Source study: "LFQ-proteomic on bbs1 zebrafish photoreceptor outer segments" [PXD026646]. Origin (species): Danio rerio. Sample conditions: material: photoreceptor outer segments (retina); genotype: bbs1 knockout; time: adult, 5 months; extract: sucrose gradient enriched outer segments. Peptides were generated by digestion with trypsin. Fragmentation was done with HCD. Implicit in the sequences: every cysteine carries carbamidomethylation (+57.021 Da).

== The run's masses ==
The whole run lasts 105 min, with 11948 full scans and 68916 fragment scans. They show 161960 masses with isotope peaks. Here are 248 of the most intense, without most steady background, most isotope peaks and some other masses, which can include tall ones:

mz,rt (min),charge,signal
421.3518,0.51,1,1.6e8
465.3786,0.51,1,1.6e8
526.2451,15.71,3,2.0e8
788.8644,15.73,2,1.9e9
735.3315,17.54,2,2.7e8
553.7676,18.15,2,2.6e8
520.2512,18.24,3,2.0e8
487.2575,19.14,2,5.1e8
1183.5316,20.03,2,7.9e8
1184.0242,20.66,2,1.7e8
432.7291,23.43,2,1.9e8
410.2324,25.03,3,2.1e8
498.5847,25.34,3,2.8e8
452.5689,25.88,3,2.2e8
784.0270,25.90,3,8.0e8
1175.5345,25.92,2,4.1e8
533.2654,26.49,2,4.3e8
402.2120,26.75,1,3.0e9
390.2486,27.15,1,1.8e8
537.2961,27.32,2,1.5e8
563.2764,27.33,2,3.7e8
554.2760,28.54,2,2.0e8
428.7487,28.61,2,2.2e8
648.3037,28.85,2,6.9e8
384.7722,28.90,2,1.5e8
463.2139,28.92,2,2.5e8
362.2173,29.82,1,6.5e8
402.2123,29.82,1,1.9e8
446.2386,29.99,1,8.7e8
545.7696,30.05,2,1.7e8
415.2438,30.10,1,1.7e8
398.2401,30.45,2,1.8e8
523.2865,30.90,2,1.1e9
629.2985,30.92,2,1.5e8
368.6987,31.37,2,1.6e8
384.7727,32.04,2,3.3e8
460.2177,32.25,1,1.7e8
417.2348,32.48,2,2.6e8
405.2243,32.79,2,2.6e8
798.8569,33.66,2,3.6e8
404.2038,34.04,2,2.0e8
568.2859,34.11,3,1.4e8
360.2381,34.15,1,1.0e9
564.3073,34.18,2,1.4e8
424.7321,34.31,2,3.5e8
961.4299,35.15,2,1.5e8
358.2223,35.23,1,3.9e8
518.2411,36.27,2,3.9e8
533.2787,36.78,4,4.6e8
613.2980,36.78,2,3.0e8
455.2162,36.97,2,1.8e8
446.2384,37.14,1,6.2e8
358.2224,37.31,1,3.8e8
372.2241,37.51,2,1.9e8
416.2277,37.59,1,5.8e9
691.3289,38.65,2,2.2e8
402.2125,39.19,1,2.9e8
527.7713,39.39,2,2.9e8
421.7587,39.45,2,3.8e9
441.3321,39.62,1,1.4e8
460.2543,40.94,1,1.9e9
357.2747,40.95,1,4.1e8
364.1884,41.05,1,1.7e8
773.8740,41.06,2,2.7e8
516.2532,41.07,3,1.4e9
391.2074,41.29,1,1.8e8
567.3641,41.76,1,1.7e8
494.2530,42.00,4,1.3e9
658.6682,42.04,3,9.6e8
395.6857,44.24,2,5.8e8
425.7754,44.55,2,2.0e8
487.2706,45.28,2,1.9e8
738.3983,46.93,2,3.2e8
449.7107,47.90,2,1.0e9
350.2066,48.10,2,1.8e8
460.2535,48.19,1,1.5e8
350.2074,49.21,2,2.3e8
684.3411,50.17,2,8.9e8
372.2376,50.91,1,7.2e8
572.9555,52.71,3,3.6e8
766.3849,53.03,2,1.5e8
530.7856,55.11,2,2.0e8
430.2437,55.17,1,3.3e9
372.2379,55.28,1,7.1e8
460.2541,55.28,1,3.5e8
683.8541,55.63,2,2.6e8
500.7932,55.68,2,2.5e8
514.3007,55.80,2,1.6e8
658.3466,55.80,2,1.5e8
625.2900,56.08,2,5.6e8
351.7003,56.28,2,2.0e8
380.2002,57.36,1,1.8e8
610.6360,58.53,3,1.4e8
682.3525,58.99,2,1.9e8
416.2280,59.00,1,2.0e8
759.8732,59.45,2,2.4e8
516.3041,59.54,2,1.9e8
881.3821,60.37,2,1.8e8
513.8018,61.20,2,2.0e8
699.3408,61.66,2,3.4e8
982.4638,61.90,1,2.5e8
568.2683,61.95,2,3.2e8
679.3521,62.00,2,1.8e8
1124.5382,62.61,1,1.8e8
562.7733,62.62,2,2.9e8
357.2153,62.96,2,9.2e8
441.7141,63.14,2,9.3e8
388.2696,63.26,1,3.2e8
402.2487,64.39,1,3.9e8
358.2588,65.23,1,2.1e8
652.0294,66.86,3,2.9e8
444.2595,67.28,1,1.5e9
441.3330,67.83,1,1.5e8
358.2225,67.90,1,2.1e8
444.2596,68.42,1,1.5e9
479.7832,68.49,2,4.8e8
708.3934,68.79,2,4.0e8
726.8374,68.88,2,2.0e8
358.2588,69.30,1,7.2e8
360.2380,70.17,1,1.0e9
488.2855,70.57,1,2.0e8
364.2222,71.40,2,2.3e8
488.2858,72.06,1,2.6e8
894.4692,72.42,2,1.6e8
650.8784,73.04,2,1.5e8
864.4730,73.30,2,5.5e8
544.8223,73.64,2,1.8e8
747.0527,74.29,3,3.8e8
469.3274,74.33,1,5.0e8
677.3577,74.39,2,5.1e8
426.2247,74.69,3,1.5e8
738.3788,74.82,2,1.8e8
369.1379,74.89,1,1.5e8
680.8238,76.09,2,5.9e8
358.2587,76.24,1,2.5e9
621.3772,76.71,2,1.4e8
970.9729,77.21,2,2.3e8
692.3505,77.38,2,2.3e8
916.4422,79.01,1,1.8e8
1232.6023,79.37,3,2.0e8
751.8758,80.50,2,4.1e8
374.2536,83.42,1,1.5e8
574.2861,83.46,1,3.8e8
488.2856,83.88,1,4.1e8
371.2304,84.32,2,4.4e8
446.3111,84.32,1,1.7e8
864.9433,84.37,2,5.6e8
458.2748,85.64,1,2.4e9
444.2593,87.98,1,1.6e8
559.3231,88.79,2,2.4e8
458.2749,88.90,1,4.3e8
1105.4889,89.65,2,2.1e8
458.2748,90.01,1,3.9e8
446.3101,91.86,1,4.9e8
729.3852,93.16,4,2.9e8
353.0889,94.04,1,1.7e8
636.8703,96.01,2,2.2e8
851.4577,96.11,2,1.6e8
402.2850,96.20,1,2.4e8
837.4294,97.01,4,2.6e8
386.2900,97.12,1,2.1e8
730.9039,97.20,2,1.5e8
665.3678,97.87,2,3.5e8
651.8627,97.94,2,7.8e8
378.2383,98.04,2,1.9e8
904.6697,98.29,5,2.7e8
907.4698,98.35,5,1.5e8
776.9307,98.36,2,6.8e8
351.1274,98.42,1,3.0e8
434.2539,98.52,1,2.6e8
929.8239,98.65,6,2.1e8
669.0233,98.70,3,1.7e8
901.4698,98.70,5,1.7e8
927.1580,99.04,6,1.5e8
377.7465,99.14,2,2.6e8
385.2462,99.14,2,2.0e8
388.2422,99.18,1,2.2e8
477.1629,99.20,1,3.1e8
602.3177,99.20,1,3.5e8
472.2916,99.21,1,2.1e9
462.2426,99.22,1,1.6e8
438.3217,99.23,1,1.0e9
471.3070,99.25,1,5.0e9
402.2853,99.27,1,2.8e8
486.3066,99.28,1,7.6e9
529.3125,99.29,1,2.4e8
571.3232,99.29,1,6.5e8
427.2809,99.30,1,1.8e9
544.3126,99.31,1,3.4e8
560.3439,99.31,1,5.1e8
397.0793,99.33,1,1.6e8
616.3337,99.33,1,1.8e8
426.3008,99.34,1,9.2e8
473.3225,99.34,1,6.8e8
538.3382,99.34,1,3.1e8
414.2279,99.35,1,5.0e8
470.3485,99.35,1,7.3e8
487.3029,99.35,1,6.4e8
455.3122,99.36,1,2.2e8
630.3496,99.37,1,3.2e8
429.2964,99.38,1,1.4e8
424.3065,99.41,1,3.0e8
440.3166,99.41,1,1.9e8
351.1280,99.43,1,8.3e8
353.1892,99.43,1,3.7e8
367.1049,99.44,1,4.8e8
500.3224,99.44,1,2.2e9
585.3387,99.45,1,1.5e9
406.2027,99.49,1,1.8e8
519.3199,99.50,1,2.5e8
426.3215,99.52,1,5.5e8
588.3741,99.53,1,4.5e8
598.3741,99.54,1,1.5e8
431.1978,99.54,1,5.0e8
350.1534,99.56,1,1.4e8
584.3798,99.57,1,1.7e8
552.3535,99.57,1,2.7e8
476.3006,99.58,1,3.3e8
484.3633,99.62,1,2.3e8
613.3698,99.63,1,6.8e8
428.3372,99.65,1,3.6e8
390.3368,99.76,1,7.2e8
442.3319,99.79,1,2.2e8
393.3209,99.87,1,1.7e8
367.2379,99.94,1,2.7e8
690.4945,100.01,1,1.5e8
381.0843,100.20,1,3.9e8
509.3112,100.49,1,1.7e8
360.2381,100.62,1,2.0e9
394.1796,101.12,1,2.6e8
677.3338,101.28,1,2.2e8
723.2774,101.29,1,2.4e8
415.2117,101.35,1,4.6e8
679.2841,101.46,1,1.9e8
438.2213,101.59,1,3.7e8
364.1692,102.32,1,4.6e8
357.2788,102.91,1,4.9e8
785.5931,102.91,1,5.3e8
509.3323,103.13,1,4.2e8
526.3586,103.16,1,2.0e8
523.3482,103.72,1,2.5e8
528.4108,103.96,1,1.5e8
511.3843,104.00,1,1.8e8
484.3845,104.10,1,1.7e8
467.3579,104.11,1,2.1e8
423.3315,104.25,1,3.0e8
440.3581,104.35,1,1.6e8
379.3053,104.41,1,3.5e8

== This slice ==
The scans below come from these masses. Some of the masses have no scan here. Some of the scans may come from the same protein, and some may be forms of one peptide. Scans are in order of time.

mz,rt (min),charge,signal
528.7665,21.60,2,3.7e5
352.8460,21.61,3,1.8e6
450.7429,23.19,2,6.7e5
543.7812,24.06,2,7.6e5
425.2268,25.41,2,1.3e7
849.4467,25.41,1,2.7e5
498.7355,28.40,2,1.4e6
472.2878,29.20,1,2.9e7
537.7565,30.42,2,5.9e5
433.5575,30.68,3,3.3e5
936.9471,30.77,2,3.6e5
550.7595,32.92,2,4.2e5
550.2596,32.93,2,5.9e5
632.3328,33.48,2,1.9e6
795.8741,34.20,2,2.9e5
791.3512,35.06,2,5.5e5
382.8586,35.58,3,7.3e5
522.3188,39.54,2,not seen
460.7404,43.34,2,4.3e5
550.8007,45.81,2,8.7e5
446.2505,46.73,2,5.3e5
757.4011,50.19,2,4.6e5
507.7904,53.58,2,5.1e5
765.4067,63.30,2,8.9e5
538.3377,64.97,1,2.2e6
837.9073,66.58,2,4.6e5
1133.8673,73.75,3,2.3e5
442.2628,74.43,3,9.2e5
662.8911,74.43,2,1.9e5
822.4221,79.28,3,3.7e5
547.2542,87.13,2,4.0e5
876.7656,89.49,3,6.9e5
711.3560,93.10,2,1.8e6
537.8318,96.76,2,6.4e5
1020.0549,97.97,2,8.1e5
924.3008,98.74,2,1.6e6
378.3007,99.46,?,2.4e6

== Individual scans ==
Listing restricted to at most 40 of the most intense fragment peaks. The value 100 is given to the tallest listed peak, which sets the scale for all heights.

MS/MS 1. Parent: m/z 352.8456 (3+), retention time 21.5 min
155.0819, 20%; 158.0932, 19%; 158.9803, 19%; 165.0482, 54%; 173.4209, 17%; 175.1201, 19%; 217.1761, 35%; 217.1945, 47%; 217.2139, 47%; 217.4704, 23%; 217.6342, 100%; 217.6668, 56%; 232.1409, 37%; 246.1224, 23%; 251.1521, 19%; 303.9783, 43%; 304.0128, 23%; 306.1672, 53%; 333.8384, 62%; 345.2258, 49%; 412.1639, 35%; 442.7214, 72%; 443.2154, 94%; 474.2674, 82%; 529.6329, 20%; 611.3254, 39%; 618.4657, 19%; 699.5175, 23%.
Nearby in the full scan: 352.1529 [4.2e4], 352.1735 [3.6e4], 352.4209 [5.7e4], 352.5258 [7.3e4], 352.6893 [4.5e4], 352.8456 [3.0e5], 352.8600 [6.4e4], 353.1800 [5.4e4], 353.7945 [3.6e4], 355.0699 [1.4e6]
Interpreted peaks:
175.1201	y1
232.1409	y2
345.2258	y3
474.2674	y4
611.3254	y5
306.1672	y5++
333.8384	y8+++
155.0819	b2
158.0932	y1-NH3
442.7214	y7-H2O++
443.2154	y7-NH3++
Candidate: GPQYHEIGR 0.99
From: Sodium-driven chloride bicarbonate exchanger isoform X6 (slc4a10a, A0AC58GS44)

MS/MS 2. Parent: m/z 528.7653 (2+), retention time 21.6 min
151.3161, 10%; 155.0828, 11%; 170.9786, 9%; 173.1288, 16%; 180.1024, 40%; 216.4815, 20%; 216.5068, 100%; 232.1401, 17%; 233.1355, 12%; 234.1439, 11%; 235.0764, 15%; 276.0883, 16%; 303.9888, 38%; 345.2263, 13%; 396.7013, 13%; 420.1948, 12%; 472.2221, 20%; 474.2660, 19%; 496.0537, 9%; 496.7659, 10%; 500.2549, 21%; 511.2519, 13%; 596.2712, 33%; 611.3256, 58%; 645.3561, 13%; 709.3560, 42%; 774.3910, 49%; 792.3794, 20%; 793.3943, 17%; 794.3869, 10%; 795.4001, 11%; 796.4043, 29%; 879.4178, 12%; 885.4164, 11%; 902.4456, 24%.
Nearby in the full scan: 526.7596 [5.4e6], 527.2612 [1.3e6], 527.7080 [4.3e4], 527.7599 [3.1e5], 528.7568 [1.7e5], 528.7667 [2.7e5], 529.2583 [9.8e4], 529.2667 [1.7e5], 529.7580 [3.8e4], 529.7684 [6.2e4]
The same neutral mass as scan 1, at another charge and at about the same time. The peaks in common include that scan's b2, y2, y3, y4 and y5.
Interpreted peaks:
232.1401	y2
345.2263	y3
474.2660	y4
611.3256	y5
774.3910	y6
902.4456	y7
500.2549	y8++
155.0828	b2
885.4164	y7-NH3
Candidate: GPQYHEIGR 0.99
From: Sodium-driven chloride bicarbonate exchanger isoform X6 (slc4a10a, A0AC58GS44)

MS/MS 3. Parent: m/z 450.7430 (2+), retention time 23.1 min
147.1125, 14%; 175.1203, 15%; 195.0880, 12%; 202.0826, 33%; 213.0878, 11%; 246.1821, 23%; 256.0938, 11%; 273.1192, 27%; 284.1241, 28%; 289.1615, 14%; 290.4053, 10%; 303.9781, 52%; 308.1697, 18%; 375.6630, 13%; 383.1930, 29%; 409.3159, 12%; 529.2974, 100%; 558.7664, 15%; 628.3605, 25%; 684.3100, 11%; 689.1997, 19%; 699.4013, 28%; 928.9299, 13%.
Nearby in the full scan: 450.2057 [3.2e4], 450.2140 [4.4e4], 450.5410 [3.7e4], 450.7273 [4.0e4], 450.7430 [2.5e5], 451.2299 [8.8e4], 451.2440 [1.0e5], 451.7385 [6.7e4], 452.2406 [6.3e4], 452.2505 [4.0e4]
Interpreted peaks:
147.1125	y1
246.1821	y2
529.2974	y5
628.3605	y6
699.4013	y7
202.0826	b2
273.1192	b3
256.0938	b3-NH3
284.1241	internal PAD
383.1930	internal VPAD
Candidate: NSAVPADVK 0.99
From: Uncharacterized protein isoform X1 (LOC100004582, A0AC58HZZ5)

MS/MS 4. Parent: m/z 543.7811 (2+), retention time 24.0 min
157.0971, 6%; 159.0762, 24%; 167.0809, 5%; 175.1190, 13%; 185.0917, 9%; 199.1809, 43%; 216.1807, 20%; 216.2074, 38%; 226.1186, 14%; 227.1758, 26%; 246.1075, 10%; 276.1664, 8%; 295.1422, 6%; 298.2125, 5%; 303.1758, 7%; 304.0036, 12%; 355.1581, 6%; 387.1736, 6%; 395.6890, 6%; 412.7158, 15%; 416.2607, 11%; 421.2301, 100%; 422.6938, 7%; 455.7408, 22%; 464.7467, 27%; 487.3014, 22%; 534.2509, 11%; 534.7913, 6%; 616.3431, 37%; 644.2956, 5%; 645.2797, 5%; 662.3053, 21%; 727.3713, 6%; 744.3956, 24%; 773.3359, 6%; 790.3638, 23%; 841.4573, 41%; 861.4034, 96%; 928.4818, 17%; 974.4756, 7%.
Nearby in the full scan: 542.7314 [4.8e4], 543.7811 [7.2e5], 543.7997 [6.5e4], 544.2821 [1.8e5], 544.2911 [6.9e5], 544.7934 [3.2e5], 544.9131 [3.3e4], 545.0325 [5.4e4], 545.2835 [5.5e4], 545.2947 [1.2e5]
Interpreted peaks:
175.1190	y1
303.1758	y2
416.2607	y3
487.3014	y4
616.3431	y5
744.3956	y6
841.4573	y7
421.2301	y7++
928.4818	y8
464.7467	y8++
159.0762	b2
246.1075	b3
727.3713	y6-NH3
412.7158	y7-NH3++
455.7408	y8-H2O++
157.0971	internal SP-CO
167.0809	internal SP-H2O
185.0917	internal SP
226.1186	internal PQ
355.1581	internal PQE
Candidate: SASPQEAIQR 0.99
From: Charged multivesicular body protein 4b (chmp4b, Q7ZVC4)
Probably mixed in: LLAQQEETR/2 at m/z 544.29, with b2 227.1758, y2 276.1664, b3 298.2125, y4 534.2509, y5 662.3053, y6 790.3638, y7 861.4034

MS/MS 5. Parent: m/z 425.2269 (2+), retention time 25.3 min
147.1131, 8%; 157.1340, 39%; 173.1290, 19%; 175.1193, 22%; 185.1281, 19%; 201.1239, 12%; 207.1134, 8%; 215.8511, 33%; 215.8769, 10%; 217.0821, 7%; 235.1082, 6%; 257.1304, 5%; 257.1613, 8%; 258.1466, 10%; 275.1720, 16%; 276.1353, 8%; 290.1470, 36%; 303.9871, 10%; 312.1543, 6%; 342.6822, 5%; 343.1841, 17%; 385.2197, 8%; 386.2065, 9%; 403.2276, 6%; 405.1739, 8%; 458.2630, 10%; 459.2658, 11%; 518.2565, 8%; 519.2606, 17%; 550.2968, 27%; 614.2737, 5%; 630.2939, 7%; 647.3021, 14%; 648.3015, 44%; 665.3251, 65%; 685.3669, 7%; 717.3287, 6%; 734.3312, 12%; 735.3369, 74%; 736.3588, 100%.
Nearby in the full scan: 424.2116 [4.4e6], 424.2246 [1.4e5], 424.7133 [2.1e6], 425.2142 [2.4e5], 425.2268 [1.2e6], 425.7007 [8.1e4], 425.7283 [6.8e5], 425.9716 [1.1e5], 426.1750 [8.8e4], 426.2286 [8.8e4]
Interpreted peaks:
147.1131	y1
275.1720	y2
403.2276	y3
550.2968	y4
665.3251	y5
736.3588	y6
185.1281	b2
257.1613	y2-H2O
258.1466	y2-NH3
385.2197	y3-H2O
386.2065	y3-NH3
647.3021	y5-H2O
648.3015	y5-NH3
157.1340	a2
276.1353	internal FQ
Candidate: IADFQQK 0.99
From: NADH dehydrogenase [ubiquinone] flavoprotein 1, mitochondrial (ndufv1, Q6AZA2)

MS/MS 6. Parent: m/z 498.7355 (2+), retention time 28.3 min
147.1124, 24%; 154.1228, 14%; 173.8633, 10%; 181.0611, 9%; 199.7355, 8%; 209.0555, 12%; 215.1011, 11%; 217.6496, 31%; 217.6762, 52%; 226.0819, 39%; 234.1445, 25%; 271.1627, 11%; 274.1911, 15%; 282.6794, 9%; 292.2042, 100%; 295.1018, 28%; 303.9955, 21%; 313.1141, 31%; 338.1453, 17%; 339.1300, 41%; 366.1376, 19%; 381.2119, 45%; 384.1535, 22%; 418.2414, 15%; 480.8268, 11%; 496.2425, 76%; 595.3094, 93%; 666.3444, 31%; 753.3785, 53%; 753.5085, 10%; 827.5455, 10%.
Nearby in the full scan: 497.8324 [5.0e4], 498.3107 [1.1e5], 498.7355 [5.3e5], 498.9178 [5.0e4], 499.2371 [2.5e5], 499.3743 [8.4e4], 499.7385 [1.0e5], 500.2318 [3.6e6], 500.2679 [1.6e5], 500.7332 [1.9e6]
Interpreted peaks:
147.1124	y1
234.1445	y2
381.2119	y3
496.2425	y4
595.3094	y5
666.3444	y6
753.3785	y7
226.0819	b2-H2O
313.1141	b3-H2O
384.1535	b4-H2O
215.1011	internal VD
Candidate: ENSAVDFSK 0.99
From: Sodium-driven chloride bicarbonate exchanger isoform X6 (slc4a10a, A0AC58GS44)

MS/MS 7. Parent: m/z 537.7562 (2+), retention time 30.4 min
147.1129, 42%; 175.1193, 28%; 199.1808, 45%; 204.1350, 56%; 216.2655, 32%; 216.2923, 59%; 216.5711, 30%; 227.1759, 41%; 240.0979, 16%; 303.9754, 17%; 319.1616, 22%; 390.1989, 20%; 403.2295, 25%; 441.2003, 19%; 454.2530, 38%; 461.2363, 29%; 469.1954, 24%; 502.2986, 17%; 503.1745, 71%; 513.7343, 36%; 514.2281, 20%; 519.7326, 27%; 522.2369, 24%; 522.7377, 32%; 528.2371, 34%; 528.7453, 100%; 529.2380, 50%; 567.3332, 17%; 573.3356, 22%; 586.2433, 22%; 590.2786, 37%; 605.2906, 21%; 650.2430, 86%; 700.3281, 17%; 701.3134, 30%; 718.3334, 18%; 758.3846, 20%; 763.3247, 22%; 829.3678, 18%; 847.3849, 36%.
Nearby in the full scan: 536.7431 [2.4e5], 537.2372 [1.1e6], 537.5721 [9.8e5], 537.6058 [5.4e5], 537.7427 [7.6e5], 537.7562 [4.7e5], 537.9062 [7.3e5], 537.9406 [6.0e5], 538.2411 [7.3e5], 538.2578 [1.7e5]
Interpreted peaks:
175.1193	y1
403.2295	y3
502.2986	y4
573.3356	y5
528.7453	parent-H2O++
529.2380	parent-NH3++
Candidate: QDEEAVLDR 0.65 or anything else 0.35
From: Sodium-driven chloride bicarbonate exchanger isoform X6 (slc4a10a, A0AC58GS44), if the peptide is right
Probably mixed in: HM[+15.9949]M[+15.9949]AFIEQEANEK/3 at m/z 537.24, with y1 147.1129, y3 390.1989, y4 461.2363, b4 503.1745, y5 590.2786, b5 650.2430, y6 718.3334, b6 763.3247, y7 847.3849

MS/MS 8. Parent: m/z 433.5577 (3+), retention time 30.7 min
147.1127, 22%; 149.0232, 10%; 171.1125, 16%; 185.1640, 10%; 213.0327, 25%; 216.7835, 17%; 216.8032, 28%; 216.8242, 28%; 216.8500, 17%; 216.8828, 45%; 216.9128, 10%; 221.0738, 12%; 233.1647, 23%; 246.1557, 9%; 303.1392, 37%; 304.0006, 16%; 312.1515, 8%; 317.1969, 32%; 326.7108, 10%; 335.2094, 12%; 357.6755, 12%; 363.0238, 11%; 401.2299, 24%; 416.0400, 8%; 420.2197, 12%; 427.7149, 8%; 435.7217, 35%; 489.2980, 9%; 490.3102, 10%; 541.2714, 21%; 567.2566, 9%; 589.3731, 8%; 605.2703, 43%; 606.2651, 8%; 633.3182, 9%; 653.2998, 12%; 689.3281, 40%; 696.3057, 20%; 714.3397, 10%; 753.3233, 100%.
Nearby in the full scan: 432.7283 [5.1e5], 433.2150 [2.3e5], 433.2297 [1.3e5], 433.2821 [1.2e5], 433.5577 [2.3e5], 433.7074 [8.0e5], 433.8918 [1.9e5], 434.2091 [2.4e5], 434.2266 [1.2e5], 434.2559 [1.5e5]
Interpreted peaks:
147.1127	y1
714.3397	y6
357.6755	y6++
435.7217	y8++
541.2714	b10++
312.1515	b3-H2O
Candidate: ESLVGVTHEEAK 0.35 or anything else 0.65
From: Syntaxin-binding protein 4 (stxbp4, A0A8M3B4S3), if the peptide is right

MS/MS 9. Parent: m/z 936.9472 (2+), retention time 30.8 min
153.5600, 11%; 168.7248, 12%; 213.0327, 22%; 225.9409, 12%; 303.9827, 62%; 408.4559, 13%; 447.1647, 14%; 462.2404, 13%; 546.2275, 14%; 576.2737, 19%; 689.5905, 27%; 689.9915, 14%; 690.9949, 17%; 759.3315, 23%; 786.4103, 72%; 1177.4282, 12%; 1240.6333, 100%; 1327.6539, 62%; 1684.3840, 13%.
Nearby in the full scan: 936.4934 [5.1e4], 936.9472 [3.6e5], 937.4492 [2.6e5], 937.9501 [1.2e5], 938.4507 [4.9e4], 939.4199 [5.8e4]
Interpreted peaks:
576.2737	y5
786.4103	y7
1240.6333	y11
1327.6539	y12
447.1647	b4
546.2275	b5
Candidate: NGQM[+15.9949]VSPQTQPINTEGR 0.90
From: Sodium-driven chloride bicarbonate exchanger isoform X6 (slc4a10a, A0AC58GS44)

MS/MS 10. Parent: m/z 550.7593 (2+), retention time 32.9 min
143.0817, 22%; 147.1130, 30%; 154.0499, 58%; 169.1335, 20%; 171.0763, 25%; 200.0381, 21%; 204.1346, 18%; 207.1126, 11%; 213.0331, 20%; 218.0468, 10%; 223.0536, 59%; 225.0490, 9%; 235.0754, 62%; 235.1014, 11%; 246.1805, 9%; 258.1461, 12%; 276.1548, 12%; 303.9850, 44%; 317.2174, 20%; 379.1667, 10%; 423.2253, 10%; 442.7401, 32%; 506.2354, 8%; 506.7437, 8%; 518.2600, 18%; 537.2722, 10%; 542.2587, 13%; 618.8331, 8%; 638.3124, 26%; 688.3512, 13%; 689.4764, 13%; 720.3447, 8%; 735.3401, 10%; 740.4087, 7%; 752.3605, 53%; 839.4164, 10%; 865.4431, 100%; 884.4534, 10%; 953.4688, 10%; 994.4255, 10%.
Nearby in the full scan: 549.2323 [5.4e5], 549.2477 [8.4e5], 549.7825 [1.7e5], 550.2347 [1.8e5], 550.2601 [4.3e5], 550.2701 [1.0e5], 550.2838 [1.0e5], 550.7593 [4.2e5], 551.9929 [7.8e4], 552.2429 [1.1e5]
Interpreted peaks:
147.1130	y1
276.1548	y2
423.2253	y3
537.2722	y4
638.3124	y5
752.3605	y6
865.4431	y7
506.7437	y8++
235.0754	b2
258.1461	y2-H2O
735.3401	y6-NH3
171.0763	b2-CH4SO
518.2600	parent-CH4SO++
Candidate: SM[+15.9949]LNTNFEK picked at isotope +1 0.99
From: Sodium-driven chloride bicarbonate exchanger isoform X6 (slc4a10a, A0AC58GS44)

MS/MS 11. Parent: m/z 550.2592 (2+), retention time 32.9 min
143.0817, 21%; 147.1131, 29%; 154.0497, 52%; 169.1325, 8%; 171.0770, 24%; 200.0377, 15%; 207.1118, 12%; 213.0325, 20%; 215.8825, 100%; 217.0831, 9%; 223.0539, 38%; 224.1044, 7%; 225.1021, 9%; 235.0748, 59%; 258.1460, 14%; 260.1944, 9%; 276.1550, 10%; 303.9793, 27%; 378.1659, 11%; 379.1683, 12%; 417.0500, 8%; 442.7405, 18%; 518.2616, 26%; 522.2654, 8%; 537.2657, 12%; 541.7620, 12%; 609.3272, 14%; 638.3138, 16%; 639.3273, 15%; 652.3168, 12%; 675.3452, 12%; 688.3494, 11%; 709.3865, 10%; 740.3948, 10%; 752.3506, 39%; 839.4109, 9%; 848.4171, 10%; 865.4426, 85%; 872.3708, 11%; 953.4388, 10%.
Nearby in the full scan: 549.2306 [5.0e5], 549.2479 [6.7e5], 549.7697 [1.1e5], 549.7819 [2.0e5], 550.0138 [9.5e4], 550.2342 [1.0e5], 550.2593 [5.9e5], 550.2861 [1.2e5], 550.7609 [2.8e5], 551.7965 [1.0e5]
Interpreted peaks:
147.1131	y1
276.1550	y2
537.2657	y4
638.3138	y5
752.3506	y6
865.4426	y7
235.0748	b2
258.1460	y2-H2O
848.4171	y7-NH3
171.0770	b2-CH4SO
518.2616	parent-CH4SO++
Candidate: SM[+15.9949]LNTNFEK 0.99
From: Sodium-driven chloride bicarbonate exchanger isoform X6 (slc4a10a, A0AC58GS44)

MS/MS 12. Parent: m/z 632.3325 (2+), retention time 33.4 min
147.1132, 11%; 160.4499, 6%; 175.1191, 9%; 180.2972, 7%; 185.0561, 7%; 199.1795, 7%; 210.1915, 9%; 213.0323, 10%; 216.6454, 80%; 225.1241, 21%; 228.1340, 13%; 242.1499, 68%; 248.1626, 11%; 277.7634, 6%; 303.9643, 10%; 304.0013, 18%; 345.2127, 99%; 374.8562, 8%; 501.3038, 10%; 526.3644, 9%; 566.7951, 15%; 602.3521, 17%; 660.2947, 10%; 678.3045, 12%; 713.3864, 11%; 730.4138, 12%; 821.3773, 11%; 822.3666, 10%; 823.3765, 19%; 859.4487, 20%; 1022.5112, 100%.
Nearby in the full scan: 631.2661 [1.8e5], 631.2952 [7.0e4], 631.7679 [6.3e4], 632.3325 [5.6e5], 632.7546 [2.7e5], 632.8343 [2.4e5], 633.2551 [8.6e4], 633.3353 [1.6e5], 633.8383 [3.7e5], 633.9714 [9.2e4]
Interpreted peaks:
147.1132	y1
248.1626	y2
345.2127	y3
501.3038	y5
602.3521	y6
730.4138	y7
859.4487	y8
1022.5112	y9
242.1499	b2
713.3864	y7-NH3
566.7951	y10-H2O++
225.1241	b2-NH3
Candidate: LQYEQTGVPTK 0.99
From: COX assembly mitochondrial protein (cmc1, A0A2R8Q586)

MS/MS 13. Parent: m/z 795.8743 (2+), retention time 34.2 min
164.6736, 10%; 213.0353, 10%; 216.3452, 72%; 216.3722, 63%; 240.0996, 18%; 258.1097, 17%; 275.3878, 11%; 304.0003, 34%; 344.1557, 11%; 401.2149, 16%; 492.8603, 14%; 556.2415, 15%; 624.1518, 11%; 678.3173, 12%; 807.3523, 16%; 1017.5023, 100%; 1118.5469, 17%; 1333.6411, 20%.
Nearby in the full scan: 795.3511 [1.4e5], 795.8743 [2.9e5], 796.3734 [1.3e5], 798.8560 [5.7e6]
Interpreted peaks:
401.2149	y3
678.3173	y5
807.3523	y6
1017.5023	y8
1118.5469	y9
1333.6411	y11
258.1097	b2
240.0996	b2-H2O
556.2415	b5-H2O
344.1557	internal QSQ
Candidate: EQSQTPIENYPER 0.99
From: AMP deaminase (ampd2b, A0A8M3AV69)

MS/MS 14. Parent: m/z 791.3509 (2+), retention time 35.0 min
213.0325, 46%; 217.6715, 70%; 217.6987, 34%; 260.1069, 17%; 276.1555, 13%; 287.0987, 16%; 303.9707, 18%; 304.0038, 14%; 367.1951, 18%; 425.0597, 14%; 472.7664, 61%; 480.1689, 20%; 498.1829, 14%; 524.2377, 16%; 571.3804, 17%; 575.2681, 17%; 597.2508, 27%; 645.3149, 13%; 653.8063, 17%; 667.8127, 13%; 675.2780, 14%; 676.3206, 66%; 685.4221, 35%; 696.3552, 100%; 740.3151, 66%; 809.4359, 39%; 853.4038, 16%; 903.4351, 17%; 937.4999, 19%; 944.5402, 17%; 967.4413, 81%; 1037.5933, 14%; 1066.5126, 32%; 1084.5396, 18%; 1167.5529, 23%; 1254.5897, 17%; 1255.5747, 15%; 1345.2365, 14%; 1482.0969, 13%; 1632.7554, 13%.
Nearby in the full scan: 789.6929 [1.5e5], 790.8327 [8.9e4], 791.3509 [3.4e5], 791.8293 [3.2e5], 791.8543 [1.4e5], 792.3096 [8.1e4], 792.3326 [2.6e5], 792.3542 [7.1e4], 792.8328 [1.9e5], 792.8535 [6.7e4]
Interpreted peaks:
524.2377	y4
740.3151	y6
853.4038	y7
967.4413	y8
1066.5126	y9
1167.5529	y10
1254.5897	y11
676.3206	y12++
575.2681	y10-H2O++
667.8127	y12-NH3++
498.1829	b5-H2O
597.2508	b6-H2O
Candidate: DDPSTVNITDEM[+15.9949]TK 0.99
From: Sodium-driven chloride bicarbonate exchanger isoform X6 (slc4a10a, A0AC58GS44)

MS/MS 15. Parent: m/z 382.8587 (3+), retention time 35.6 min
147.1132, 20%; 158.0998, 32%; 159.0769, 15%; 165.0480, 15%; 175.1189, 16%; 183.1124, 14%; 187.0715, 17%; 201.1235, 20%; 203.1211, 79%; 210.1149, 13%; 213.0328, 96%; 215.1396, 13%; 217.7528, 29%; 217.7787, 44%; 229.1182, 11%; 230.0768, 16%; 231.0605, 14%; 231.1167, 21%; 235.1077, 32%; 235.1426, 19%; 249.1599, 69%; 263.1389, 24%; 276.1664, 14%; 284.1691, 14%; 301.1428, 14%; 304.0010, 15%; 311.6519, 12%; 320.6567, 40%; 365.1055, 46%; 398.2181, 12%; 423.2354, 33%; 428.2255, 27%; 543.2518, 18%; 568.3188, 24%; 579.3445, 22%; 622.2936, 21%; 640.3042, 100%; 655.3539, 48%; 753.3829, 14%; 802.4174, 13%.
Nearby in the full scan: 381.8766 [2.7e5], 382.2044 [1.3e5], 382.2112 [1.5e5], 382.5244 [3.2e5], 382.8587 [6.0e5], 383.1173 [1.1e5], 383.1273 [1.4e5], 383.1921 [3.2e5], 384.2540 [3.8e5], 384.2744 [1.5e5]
Interpreted peaks:
147.1132	y1
284.1691	y2
428.2255	y4
543.2518	y5
640.3042	y6
320.6567	y6++
753.3829	y7
231.1167	b2
622.2936	y6-H2O
311.6519	y6-H2O++
203.1211	a2
Candidate: MVYIPDSGHK 0.99
From: Uncharacterized protein isoform X1 (LOC100004582, A0AC58HZZ5)

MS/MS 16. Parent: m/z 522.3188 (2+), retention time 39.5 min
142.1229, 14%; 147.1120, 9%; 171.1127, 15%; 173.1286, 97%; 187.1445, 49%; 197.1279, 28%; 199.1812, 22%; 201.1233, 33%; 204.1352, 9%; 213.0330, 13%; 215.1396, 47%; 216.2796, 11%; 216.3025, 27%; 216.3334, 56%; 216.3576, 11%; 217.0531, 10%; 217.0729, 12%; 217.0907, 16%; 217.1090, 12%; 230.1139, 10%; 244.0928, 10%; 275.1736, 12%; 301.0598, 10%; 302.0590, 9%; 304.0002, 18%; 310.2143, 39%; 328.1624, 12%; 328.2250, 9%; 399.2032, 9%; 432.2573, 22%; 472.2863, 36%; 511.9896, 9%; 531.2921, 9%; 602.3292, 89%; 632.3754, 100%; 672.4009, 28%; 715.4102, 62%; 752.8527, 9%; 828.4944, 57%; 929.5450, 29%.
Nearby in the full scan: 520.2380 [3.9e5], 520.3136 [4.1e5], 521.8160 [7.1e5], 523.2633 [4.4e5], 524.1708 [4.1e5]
Interpreted peaks:
147.1120	y1
204.1352	y2
275.1736	y3
531.2921	y5
602.3292	y6
715.4102	y7
828.4944	y8
929.5450	y9
215.1396	b2
328.2250	b3
197.1279	b2-H2O
310.2143	b3-H2O
187.1445	a2
328.1624	internal AQQ
399.2032	internal AQQA
Candidate: ITLIAQQAGK picked at isotope +1 0.99
From: Uncharacterized protein isoform X1 (LOC100004582, A0AC58HZZ5)

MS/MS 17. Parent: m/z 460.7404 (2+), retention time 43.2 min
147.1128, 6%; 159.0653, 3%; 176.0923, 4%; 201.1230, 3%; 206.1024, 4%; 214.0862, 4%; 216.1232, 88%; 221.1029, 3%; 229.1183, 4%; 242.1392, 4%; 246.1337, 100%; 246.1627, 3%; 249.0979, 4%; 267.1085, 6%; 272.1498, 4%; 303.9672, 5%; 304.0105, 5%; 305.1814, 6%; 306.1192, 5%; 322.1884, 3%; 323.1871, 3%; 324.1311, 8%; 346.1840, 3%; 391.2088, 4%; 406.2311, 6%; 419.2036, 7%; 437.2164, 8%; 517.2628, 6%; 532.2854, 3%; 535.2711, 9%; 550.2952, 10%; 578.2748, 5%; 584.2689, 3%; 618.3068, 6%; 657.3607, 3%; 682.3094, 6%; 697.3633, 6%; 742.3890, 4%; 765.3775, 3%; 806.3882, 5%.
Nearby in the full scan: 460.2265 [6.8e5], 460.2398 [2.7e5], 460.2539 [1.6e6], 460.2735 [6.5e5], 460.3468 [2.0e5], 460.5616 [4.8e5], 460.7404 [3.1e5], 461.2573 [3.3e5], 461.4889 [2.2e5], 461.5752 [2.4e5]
Interpreted peaks:
147.1128	y1
578.2748	y4
346.1840	y5++
806.3882	y6
229.1183	b2
742.3890	y6-CH4SO
201.1230	a2
Candidate: IDLHFM[+15.9949]K picked at isotope +1 0.70 or anything else 0.30
From: Sodium-driven chloride bicarbonate exchanger isoform X6 (slc4a10a, A0AC58GS44), if the peptide is right

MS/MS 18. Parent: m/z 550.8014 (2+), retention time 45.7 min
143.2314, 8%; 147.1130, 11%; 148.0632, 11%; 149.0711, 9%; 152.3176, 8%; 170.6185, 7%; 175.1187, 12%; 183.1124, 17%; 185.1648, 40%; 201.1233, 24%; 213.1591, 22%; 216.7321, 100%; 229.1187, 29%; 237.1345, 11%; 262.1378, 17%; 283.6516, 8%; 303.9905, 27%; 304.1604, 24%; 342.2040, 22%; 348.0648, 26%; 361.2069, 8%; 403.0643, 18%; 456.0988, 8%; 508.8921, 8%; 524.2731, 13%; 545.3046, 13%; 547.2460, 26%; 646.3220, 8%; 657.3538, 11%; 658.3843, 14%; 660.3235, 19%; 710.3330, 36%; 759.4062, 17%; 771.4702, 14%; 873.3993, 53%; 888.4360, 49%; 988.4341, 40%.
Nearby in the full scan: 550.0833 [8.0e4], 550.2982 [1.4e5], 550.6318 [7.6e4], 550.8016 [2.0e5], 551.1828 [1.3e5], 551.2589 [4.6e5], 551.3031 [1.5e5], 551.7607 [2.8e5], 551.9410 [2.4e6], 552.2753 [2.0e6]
Interpreted peaks:
175.1187	y1
304.1604	y2
547.2460	y5
660.3235	y6
759.4062	y7
888.4360	y8
213.1591	b2
342.2040	b3
185.1648	a2
Candidate: LVEVIGADER 0.99
From: Protein Njmu-R1 (wu:fj62a01, Q0P4A2)

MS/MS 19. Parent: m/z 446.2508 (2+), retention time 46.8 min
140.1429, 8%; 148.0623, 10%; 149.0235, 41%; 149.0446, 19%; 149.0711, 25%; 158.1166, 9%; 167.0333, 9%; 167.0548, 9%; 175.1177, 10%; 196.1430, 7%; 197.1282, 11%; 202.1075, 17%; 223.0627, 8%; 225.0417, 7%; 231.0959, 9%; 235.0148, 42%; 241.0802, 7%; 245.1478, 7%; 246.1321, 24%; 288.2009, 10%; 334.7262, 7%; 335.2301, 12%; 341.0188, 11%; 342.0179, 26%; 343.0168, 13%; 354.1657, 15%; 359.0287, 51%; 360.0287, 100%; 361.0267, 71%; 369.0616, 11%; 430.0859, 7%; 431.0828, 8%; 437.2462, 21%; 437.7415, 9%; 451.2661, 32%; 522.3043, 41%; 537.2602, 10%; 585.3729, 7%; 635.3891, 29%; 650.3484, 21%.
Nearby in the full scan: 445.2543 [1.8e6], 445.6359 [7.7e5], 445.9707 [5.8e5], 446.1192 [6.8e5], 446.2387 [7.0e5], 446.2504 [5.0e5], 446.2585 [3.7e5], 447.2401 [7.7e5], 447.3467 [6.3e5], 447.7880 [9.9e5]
Interpreted peaks:
537.2602	y4
650.3484	y5
437.2462	parent-H2O++
437.7415	parent-NH3++
Candidate: QILENFK 0.90
From: Protein Njmu-R1 (wu:fj62a01, Q0P4A2)

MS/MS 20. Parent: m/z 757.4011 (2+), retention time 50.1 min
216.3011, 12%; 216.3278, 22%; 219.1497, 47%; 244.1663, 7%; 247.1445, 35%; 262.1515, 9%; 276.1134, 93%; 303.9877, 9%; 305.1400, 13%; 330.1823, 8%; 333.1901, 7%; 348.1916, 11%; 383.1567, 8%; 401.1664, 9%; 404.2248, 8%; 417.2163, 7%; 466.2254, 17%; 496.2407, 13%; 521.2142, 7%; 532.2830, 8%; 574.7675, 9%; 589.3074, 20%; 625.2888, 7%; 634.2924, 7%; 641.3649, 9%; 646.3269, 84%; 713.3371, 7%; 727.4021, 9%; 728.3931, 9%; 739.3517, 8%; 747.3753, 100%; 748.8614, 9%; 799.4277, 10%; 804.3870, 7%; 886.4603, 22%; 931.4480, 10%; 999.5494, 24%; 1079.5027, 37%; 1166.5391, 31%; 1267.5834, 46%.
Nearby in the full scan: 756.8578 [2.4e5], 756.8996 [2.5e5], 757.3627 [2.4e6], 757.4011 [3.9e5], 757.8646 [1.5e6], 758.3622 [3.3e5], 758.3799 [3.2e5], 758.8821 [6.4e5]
Interpreted peaks:
244.1663	y2
641.3649	y6
728.3931	y7
799.4277	y8
886.4603	y9
999.5494	y10
401.1664	b4
383.1567	b4-H2O
496.2407	b5-H2O
Candidate: TPDSILSASPATQPK picked at isotope +1 0.90
From: Uncharacterized protein isoform X1 (LOC100004582, A0AC58HZZ5)

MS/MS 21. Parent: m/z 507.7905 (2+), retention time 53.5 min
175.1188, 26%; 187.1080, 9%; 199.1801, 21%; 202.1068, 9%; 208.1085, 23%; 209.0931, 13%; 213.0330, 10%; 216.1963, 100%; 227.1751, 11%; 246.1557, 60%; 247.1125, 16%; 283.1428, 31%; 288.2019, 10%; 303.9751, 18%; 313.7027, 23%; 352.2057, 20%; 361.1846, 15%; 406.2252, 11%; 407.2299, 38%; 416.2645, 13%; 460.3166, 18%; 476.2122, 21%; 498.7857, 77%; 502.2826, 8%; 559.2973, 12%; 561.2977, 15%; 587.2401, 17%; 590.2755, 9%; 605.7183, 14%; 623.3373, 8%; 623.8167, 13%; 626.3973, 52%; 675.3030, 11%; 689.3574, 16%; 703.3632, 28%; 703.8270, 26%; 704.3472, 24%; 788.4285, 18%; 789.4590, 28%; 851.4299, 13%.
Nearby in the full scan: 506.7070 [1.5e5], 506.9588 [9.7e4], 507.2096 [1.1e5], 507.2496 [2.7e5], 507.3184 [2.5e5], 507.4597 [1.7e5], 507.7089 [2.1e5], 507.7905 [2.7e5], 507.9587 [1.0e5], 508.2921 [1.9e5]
Interpreted peaks:
175.1188	y1
288.2019	y2
416.2645	y3
626.3973	y5
313.7027	y5++
789.4590	y6
208.1085	b2-H2O
209.0931	b2-NH3
361.1846	a3
498.7857	parent-H2O++
Candidate: QPYPLQIR 0.98
From: Endoplasmic reticulum membrane protein complex subunit 7 (emc7, Q5TYV0)

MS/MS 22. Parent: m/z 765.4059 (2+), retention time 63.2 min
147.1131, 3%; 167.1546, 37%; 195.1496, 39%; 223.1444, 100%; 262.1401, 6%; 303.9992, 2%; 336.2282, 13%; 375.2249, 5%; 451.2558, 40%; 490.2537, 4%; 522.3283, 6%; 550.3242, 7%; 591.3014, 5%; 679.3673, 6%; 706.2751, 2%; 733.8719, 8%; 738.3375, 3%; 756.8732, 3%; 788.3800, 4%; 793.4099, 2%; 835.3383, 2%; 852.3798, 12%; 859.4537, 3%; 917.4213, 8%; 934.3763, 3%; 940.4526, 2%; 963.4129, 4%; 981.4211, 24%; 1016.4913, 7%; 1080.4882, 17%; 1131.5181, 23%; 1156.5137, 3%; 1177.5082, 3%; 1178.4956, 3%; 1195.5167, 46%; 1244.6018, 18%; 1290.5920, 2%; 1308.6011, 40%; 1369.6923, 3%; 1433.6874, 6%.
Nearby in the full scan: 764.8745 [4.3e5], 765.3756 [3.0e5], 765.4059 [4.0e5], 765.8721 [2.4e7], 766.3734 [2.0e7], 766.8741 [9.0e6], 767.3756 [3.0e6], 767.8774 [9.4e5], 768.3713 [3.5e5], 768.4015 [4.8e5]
Interpreted peaks:
147.1131	y1
859.4537	y9
Candidate: TEVDLIGATTPEGVK 0.60 or anything else 0.40
From: Uncharacterized protein isoform X1 (LOC100004582, A0AC58HZZ5), if the peptide is right

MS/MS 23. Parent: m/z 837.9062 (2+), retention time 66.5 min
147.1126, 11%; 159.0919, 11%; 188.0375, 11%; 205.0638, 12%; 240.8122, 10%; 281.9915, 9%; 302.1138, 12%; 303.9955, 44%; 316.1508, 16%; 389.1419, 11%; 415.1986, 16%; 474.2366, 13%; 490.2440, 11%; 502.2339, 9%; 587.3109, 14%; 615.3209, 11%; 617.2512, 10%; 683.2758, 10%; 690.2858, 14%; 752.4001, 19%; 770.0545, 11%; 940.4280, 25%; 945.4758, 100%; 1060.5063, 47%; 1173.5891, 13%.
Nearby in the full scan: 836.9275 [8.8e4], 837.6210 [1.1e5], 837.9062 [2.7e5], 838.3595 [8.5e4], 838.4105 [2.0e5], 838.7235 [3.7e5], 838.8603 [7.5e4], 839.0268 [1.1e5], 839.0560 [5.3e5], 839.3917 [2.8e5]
Interpreted peaks:
147.1126	y1
945.4758	y8
1060.5063	y9
1173.5891	y10
316.1508	b3
502.2339	b4
615.3209	b5
940.4280	b8
474.2366	a4
415.1986	internal WLD
159.0919	Imm-W
Candidate: DLSWLDD[-18.0106]LM[+15.9949]PESKK 0.20 or DLSWLDDLM[+15.9949]PES[-18.0106]KK 0.10 or DLSWLDDLM[+15.9949]PE[-18.0106]SKK 0.10 or anything else 0.60
From: Sodium-driven chloride bicarbonate exchanger isoform X6 (slc4a10a, A0AC58GS44), if the peptide is right

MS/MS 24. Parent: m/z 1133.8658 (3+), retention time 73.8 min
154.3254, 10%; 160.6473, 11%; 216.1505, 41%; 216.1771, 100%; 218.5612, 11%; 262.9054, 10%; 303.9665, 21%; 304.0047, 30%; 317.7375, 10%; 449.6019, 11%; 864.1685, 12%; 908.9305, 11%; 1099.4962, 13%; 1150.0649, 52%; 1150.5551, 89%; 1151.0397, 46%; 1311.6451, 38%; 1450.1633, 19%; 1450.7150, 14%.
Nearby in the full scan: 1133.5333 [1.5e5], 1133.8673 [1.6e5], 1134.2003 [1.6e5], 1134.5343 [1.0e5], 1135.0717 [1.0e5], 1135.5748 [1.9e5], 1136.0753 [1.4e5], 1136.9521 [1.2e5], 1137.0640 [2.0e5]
Interpreted peaks:
908.9305	y16++
1150.0649	y21++
1311.6451	y24++
1099.4962	b10
Candidate: DQGAQM[+15.9949]EPLLPAVQSPASDSERQDEEAVLDR picked at isotope +2 0.55 or anything else 0.45
From: Sodium-driven chloride bicarbonate exchanger isoform X6 (slc4a10a, A0AC58GS44), if the peptide is right

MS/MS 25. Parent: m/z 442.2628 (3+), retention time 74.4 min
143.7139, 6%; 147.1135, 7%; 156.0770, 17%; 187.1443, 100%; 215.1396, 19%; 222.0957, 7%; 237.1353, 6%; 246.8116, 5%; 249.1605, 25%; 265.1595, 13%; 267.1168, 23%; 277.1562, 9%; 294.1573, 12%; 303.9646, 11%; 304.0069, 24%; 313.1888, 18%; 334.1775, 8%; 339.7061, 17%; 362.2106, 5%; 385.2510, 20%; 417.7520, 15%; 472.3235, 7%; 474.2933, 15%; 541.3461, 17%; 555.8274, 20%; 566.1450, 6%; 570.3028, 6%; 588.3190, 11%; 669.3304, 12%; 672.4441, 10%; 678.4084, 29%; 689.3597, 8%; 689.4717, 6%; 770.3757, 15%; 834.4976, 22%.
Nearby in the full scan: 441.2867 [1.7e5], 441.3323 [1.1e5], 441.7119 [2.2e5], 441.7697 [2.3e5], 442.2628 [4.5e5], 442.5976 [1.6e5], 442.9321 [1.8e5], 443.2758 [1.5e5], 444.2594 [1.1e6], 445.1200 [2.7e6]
Interpreted peaks:
541.3461	y5
678.4084	y6
339.7061	y6++
834.4976	y8
417.7520	y8++
474.2933	y9++
555.8274	y10++
215.1396	b2
187.1443	a2
237.1353	internal VH
249.1605	internal LY-CO
277.1562	internal LY
294.1573	internal GVH
334.1775	internal YIG
Candidate: TLYIGVHVPLGR 0.90
From: Sodium-driven chloride bicarbonate exchanger isoform X6 (slc4a10a, A0AC58GS44)

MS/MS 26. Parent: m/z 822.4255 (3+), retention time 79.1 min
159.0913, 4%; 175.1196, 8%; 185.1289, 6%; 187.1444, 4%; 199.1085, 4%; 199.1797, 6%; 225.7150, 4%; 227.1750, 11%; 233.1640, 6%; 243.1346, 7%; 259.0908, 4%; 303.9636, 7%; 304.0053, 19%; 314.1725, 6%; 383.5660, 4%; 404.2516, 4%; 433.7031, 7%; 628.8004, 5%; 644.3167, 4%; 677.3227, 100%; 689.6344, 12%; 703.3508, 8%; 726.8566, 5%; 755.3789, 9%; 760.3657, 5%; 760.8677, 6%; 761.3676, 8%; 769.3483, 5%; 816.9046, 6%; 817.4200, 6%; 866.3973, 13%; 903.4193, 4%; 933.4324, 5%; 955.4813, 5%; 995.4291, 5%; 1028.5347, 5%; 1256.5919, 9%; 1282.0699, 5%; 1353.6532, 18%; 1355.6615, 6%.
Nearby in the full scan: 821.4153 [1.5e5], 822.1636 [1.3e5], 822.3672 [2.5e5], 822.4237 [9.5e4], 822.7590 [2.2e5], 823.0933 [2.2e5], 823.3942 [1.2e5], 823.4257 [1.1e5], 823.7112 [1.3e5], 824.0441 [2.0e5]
Interpreted peaks:
175.1196	y1
1256.5919	y12
628.8004	y12++
1353.6532	y13
677.3227	y13++
726.8566	y14++
755.3789	y15++
955.4813	y19++
227.1750	b2
199.1797	a2
185.1289	internal LA
243.1346	internal IE
Candidate: LLIESDTLAGVPPAISEGDHSSTR 0.90
From: Uncharacterized protein isoform X1 (LOC100004582, A0AC58HZZ5)

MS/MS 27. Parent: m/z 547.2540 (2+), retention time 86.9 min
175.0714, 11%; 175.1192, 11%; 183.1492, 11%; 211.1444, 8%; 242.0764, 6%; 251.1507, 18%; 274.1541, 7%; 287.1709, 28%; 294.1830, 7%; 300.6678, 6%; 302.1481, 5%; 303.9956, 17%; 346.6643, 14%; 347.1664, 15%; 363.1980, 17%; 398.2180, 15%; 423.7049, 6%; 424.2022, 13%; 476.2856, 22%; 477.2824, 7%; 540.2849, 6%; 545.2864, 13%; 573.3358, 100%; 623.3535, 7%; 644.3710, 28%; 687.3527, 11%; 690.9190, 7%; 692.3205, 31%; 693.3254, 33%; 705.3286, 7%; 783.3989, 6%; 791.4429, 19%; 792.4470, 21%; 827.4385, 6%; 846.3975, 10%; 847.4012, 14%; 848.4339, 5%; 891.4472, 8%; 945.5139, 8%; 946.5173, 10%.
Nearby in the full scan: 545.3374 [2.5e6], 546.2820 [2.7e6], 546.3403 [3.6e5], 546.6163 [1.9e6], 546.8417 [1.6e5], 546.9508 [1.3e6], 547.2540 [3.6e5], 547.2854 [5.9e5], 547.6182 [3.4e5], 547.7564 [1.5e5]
Interpreted peaks:
294.1830	y2
540.2849	y4
687.3527	y5
891.4472	y7
476.2856	y4-CH4SO
623.3535	y5-CH4SO
242.0764	b3-H2O
175.0714	a2
Candidate: DSGFFM[+15.9949]VFK 0.90
From: COX assembly mitochondrial protein (cmc1, A0A2R8Q586)

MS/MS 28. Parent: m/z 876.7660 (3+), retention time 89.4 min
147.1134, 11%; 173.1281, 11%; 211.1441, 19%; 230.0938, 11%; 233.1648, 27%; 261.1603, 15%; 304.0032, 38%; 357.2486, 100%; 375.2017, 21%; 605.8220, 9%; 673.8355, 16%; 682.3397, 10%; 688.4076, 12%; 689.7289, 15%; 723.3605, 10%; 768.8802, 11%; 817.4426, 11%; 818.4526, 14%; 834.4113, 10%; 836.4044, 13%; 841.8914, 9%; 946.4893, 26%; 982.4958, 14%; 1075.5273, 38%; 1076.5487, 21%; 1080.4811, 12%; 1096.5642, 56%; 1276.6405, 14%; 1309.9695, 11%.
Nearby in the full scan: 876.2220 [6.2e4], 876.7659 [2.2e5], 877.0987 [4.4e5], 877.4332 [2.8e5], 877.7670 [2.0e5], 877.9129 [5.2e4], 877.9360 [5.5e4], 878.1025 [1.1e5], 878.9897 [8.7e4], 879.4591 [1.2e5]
Interpreted peaks:
147.1134	y1
357.2486	y3
688.4076	y6
817.4426	y7
946.4893	y8
1075.5273	y9
261.1603	b2
375.2017	b3
982.4958	b9
1096.5642	b10
841.8914	b15++
768.8802	b14-NH3++
233.1648	a2
211.1441	internal IP
Candidate: LFNISGHVNNPCTVEEEMSIPLK 0.90
From: NADH dehydrogenase [ubiquinone] flavoprotein 1, mitochondrial (ndufv1, Q6AZA2)

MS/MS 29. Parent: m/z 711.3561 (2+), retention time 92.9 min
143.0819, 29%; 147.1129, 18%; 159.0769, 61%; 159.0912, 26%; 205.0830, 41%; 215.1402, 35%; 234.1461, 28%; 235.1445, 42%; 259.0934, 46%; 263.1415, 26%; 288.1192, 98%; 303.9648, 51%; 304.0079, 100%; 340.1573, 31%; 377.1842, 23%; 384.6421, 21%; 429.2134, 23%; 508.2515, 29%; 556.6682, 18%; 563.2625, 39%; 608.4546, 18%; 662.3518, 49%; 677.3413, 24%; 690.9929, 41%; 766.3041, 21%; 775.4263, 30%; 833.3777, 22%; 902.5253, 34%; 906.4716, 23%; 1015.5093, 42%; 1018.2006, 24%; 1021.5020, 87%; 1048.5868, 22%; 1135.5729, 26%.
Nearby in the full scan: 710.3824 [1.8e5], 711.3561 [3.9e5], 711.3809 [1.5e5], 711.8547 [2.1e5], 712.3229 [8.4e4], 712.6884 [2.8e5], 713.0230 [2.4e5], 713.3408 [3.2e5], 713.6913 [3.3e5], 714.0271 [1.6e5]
Interpreted peaks:
147.1129	y1
234.1461	y2
662.3518	y5
906.4716	y7
1021.5020	y8
159.0769	b2
288.1192	b3
429.2134	internal IWE
159.0912	Imm-W
Candidate: SAEIDMIWEISK 0.99
From: NADH dehydrogenase [ubiquinone] flavoprotein 1, mitochondrial (ndufv1, Q6AZA2)

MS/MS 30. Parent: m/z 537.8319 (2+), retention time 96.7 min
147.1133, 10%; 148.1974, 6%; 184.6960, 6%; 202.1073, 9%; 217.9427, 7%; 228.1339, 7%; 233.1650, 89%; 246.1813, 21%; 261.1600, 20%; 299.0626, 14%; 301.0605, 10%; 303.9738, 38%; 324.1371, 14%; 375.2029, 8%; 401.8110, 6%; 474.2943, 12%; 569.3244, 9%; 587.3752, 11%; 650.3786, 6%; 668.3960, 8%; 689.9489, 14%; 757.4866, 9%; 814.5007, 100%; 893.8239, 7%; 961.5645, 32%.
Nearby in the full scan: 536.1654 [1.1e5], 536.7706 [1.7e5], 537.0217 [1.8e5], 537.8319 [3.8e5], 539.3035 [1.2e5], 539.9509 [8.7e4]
Interpreted peaks:
147.1133	y1
246.1813	y2
474.2943	y4
587.3752	y5
757.4866	y7
814.5007	y8
961.5645	y9
261.1600	b2
375.2029	b4
233.1650	a2
228.1339	internal GGL
Candidate: LFGGLILDVK 0.99
From: a variant or close relative of Sodium-driven chloride bicarbonate exchanger isoform X6 (slc4a10a, A0AC58GS44)

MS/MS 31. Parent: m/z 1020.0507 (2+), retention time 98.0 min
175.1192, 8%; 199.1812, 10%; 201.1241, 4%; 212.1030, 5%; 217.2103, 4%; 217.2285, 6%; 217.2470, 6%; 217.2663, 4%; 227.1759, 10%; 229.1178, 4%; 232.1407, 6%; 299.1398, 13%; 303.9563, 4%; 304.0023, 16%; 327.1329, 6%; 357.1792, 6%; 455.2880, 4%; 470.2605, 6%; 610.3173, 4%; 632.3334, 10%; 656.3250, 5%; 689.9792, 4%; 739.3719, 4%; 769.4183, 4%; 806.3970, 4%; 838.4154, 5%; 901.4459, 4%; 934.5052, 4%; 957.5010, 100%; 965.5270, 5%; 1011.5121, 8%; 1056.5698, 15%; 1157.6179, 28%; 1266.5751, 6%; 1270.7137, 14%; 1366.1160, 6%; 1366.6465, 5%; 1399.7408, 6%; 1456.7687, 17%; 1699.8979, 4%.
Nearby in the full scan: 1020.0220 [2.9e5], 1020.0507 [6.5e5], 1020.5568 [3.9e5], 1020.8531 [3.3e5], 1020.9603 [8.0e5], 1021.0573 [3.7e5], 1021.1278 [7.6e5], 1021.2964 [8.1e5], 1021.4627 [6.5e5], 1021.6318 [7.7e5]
Interpreted peaks:
175.1192	y1
232.1407	y2
632.3334	y6
957.5010	y9
1056.5698	y10
1157.6179	y11
1270.7137	y12
1399.7408	y13
1456.7687	y14
227.1759	b2
455.2880	b4
965.5270	b9-H2O
199.1812	a2
201.1241	internal TV
229.1178	internal LD
357.1792	internal LDQ
470.2605	internal ILDQ
Candidate: LILDQGELTVPLDSALEGR 0.99
From: Uncharacterized protein isoform X1 (LOC100004582, A0AC58HZZ5)

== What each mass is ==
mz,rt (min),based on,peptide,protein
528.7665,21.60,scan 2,GPQYHEIGR,slc4a10a
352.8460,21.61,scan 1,GPQYHEIGR,slc4a10a
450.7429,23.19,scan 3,NSAVPADVK,Uncharacterized protein isoform X1 (A0AC58HZZ5)
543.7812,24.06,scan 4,SASPQEAIQR,chmp4b
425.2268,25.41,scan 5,IADFQQK,ndufv1
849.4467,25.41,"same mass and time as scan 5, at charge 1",IADFQQK,ndufv1
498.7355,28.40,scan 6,ENSAVDFSK,slc4a10a
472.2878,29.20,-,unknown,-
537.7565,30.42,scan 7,QDEEAVLDR (uncertain),"slc4a10a, if the peptide is right"
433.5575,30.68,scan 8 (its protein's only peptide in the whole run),ESLVGVTHEEAK (only a guess),"stxbp4, if the peptide is right (rests on one peptide)"
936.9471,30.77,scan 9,NGQM[+15.9949]VSPQTQPINTEGR,slc4a10a
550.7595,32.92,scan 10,SM[+15.9949]LNTNFEK picked at isotope +1,slc4a10a
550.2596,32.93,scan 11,SM[+15.9949]LNTNFEK,slc4a10a
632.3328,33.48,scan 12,LQYEQTGVPTK,cmc1
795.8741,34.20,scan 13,EQSQTPIENYPER,ampd2b
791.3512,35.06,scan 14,DDPSTVNITDEM[+15.9949]TK,slc4a10a
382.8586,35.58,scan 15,MVYIPDSGHK,Uncharacterized protein isoform X1 (A0AC58HZZ5)
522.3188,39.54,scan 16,ITLIAQQAGK picked at isotope +1,Uncharacterized protein isoform X1 (A0AC58HZZ5)
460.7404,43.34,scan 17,IDLHFM[+15.9949]K picked at isotope +1 (uncertain),"slc4a10a, if the peptide is right"
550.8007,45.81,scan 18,LVEVIGADER,wu:fj62a01
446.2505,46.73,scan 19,QILENFK,wu:fj62a01
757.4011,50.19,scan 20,TPDSILSASPATQPK picked at isotope +1,Uncharacterized protein isoform X1 (A0AC58HZZ5)
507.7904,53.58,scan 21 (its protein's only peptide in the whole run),QPYPLQIR,emc7 (rests on one peptide)
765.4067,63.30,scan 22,TEVDLIGATTPEGVK (uncertain),"Uncharacterized protein isoform X1 (A0AC58HZZ5), if the peptide is right"
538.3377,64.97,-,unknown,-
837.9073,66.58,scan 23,DLSWLDD[-18.0106]LM[+15.9949]PESKK (only a guess),"slc4a10a, if the peptide is right"
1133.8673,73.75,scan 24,DQGAQM[+15.9949]EPLLPAVQSPASDSERQDEEAVLDR picked at isotope +2 (uncertain),"slc4a10a, if the peptide is right"
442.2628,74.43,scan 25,TLYIGVHVPLGR,slc4a10a
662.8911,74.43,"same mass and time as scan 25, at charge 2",TLYIGVHVPLGR,slc4a10a
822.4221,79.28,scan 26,LLIESDTLAGVPPAISEGDHSSTR,Uncharacterized protein isoform X1 (A0AC58HZZ5)
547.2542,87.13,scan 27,DSGFFM[+15.9949]VFK,cmc1
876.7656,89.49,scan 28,LFNISGHVNNPCTVEEEMSIPLK,ndufv1
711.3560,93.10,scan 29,SAEIDMIWEISK,ndufv1
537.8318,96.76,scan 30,LFGGLILDVK,a variant or close relative of slc4a10a
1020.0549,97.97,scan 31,LILDQGELTVPLDSALEGR,Uncharacterized protein isoform X1 (A0AC58HZZ5)
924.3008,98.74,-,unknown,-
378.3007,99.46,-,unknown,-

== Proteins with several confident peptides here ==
- Scans 1, 2, 6, 9, 10, 11, 14, 25 and 30: 7 peptides of Sodium-driven chloride bicarbonate exchanger isoform X6 (slc4a10a, A0AC58GS44) or of its close relatives. Scans 7, 17, 23 and 24 may belong here too.
- Scans 3, 15, 16, 20, 26 and 31: 6 peptides of Uncharacterized protein isoform X1 (LOC100004582, A0AC58HZZ5). These scans cover residues 170-178, 311-320, 323-341, 423-432 and 522-560 of its 605 residues. Scan 22 may belong here too.
- Scans 5, 28 and 29: 3 peptides of NADH dehydrogenase [ubiquinone] flavoprotein 1, mitochondrial (ndufv1, Q6AZA2). These scans cover residues 306-328, 437-448 and 481-487 of its 492 residues.
- Scans 12 and 27: 2 peptides of COX assembly mitochondrial protein (cmc1, A0A2R8Q586). These scans cover residues 45-53 and 87-97 of its 107 residues.
- Scans 18 and 19: 2 peptides of Protein Njmu-R1 (wu:fj62a01, Q0P4A2). These scans cover residues 200-209 and 289-295 of its 366 residues.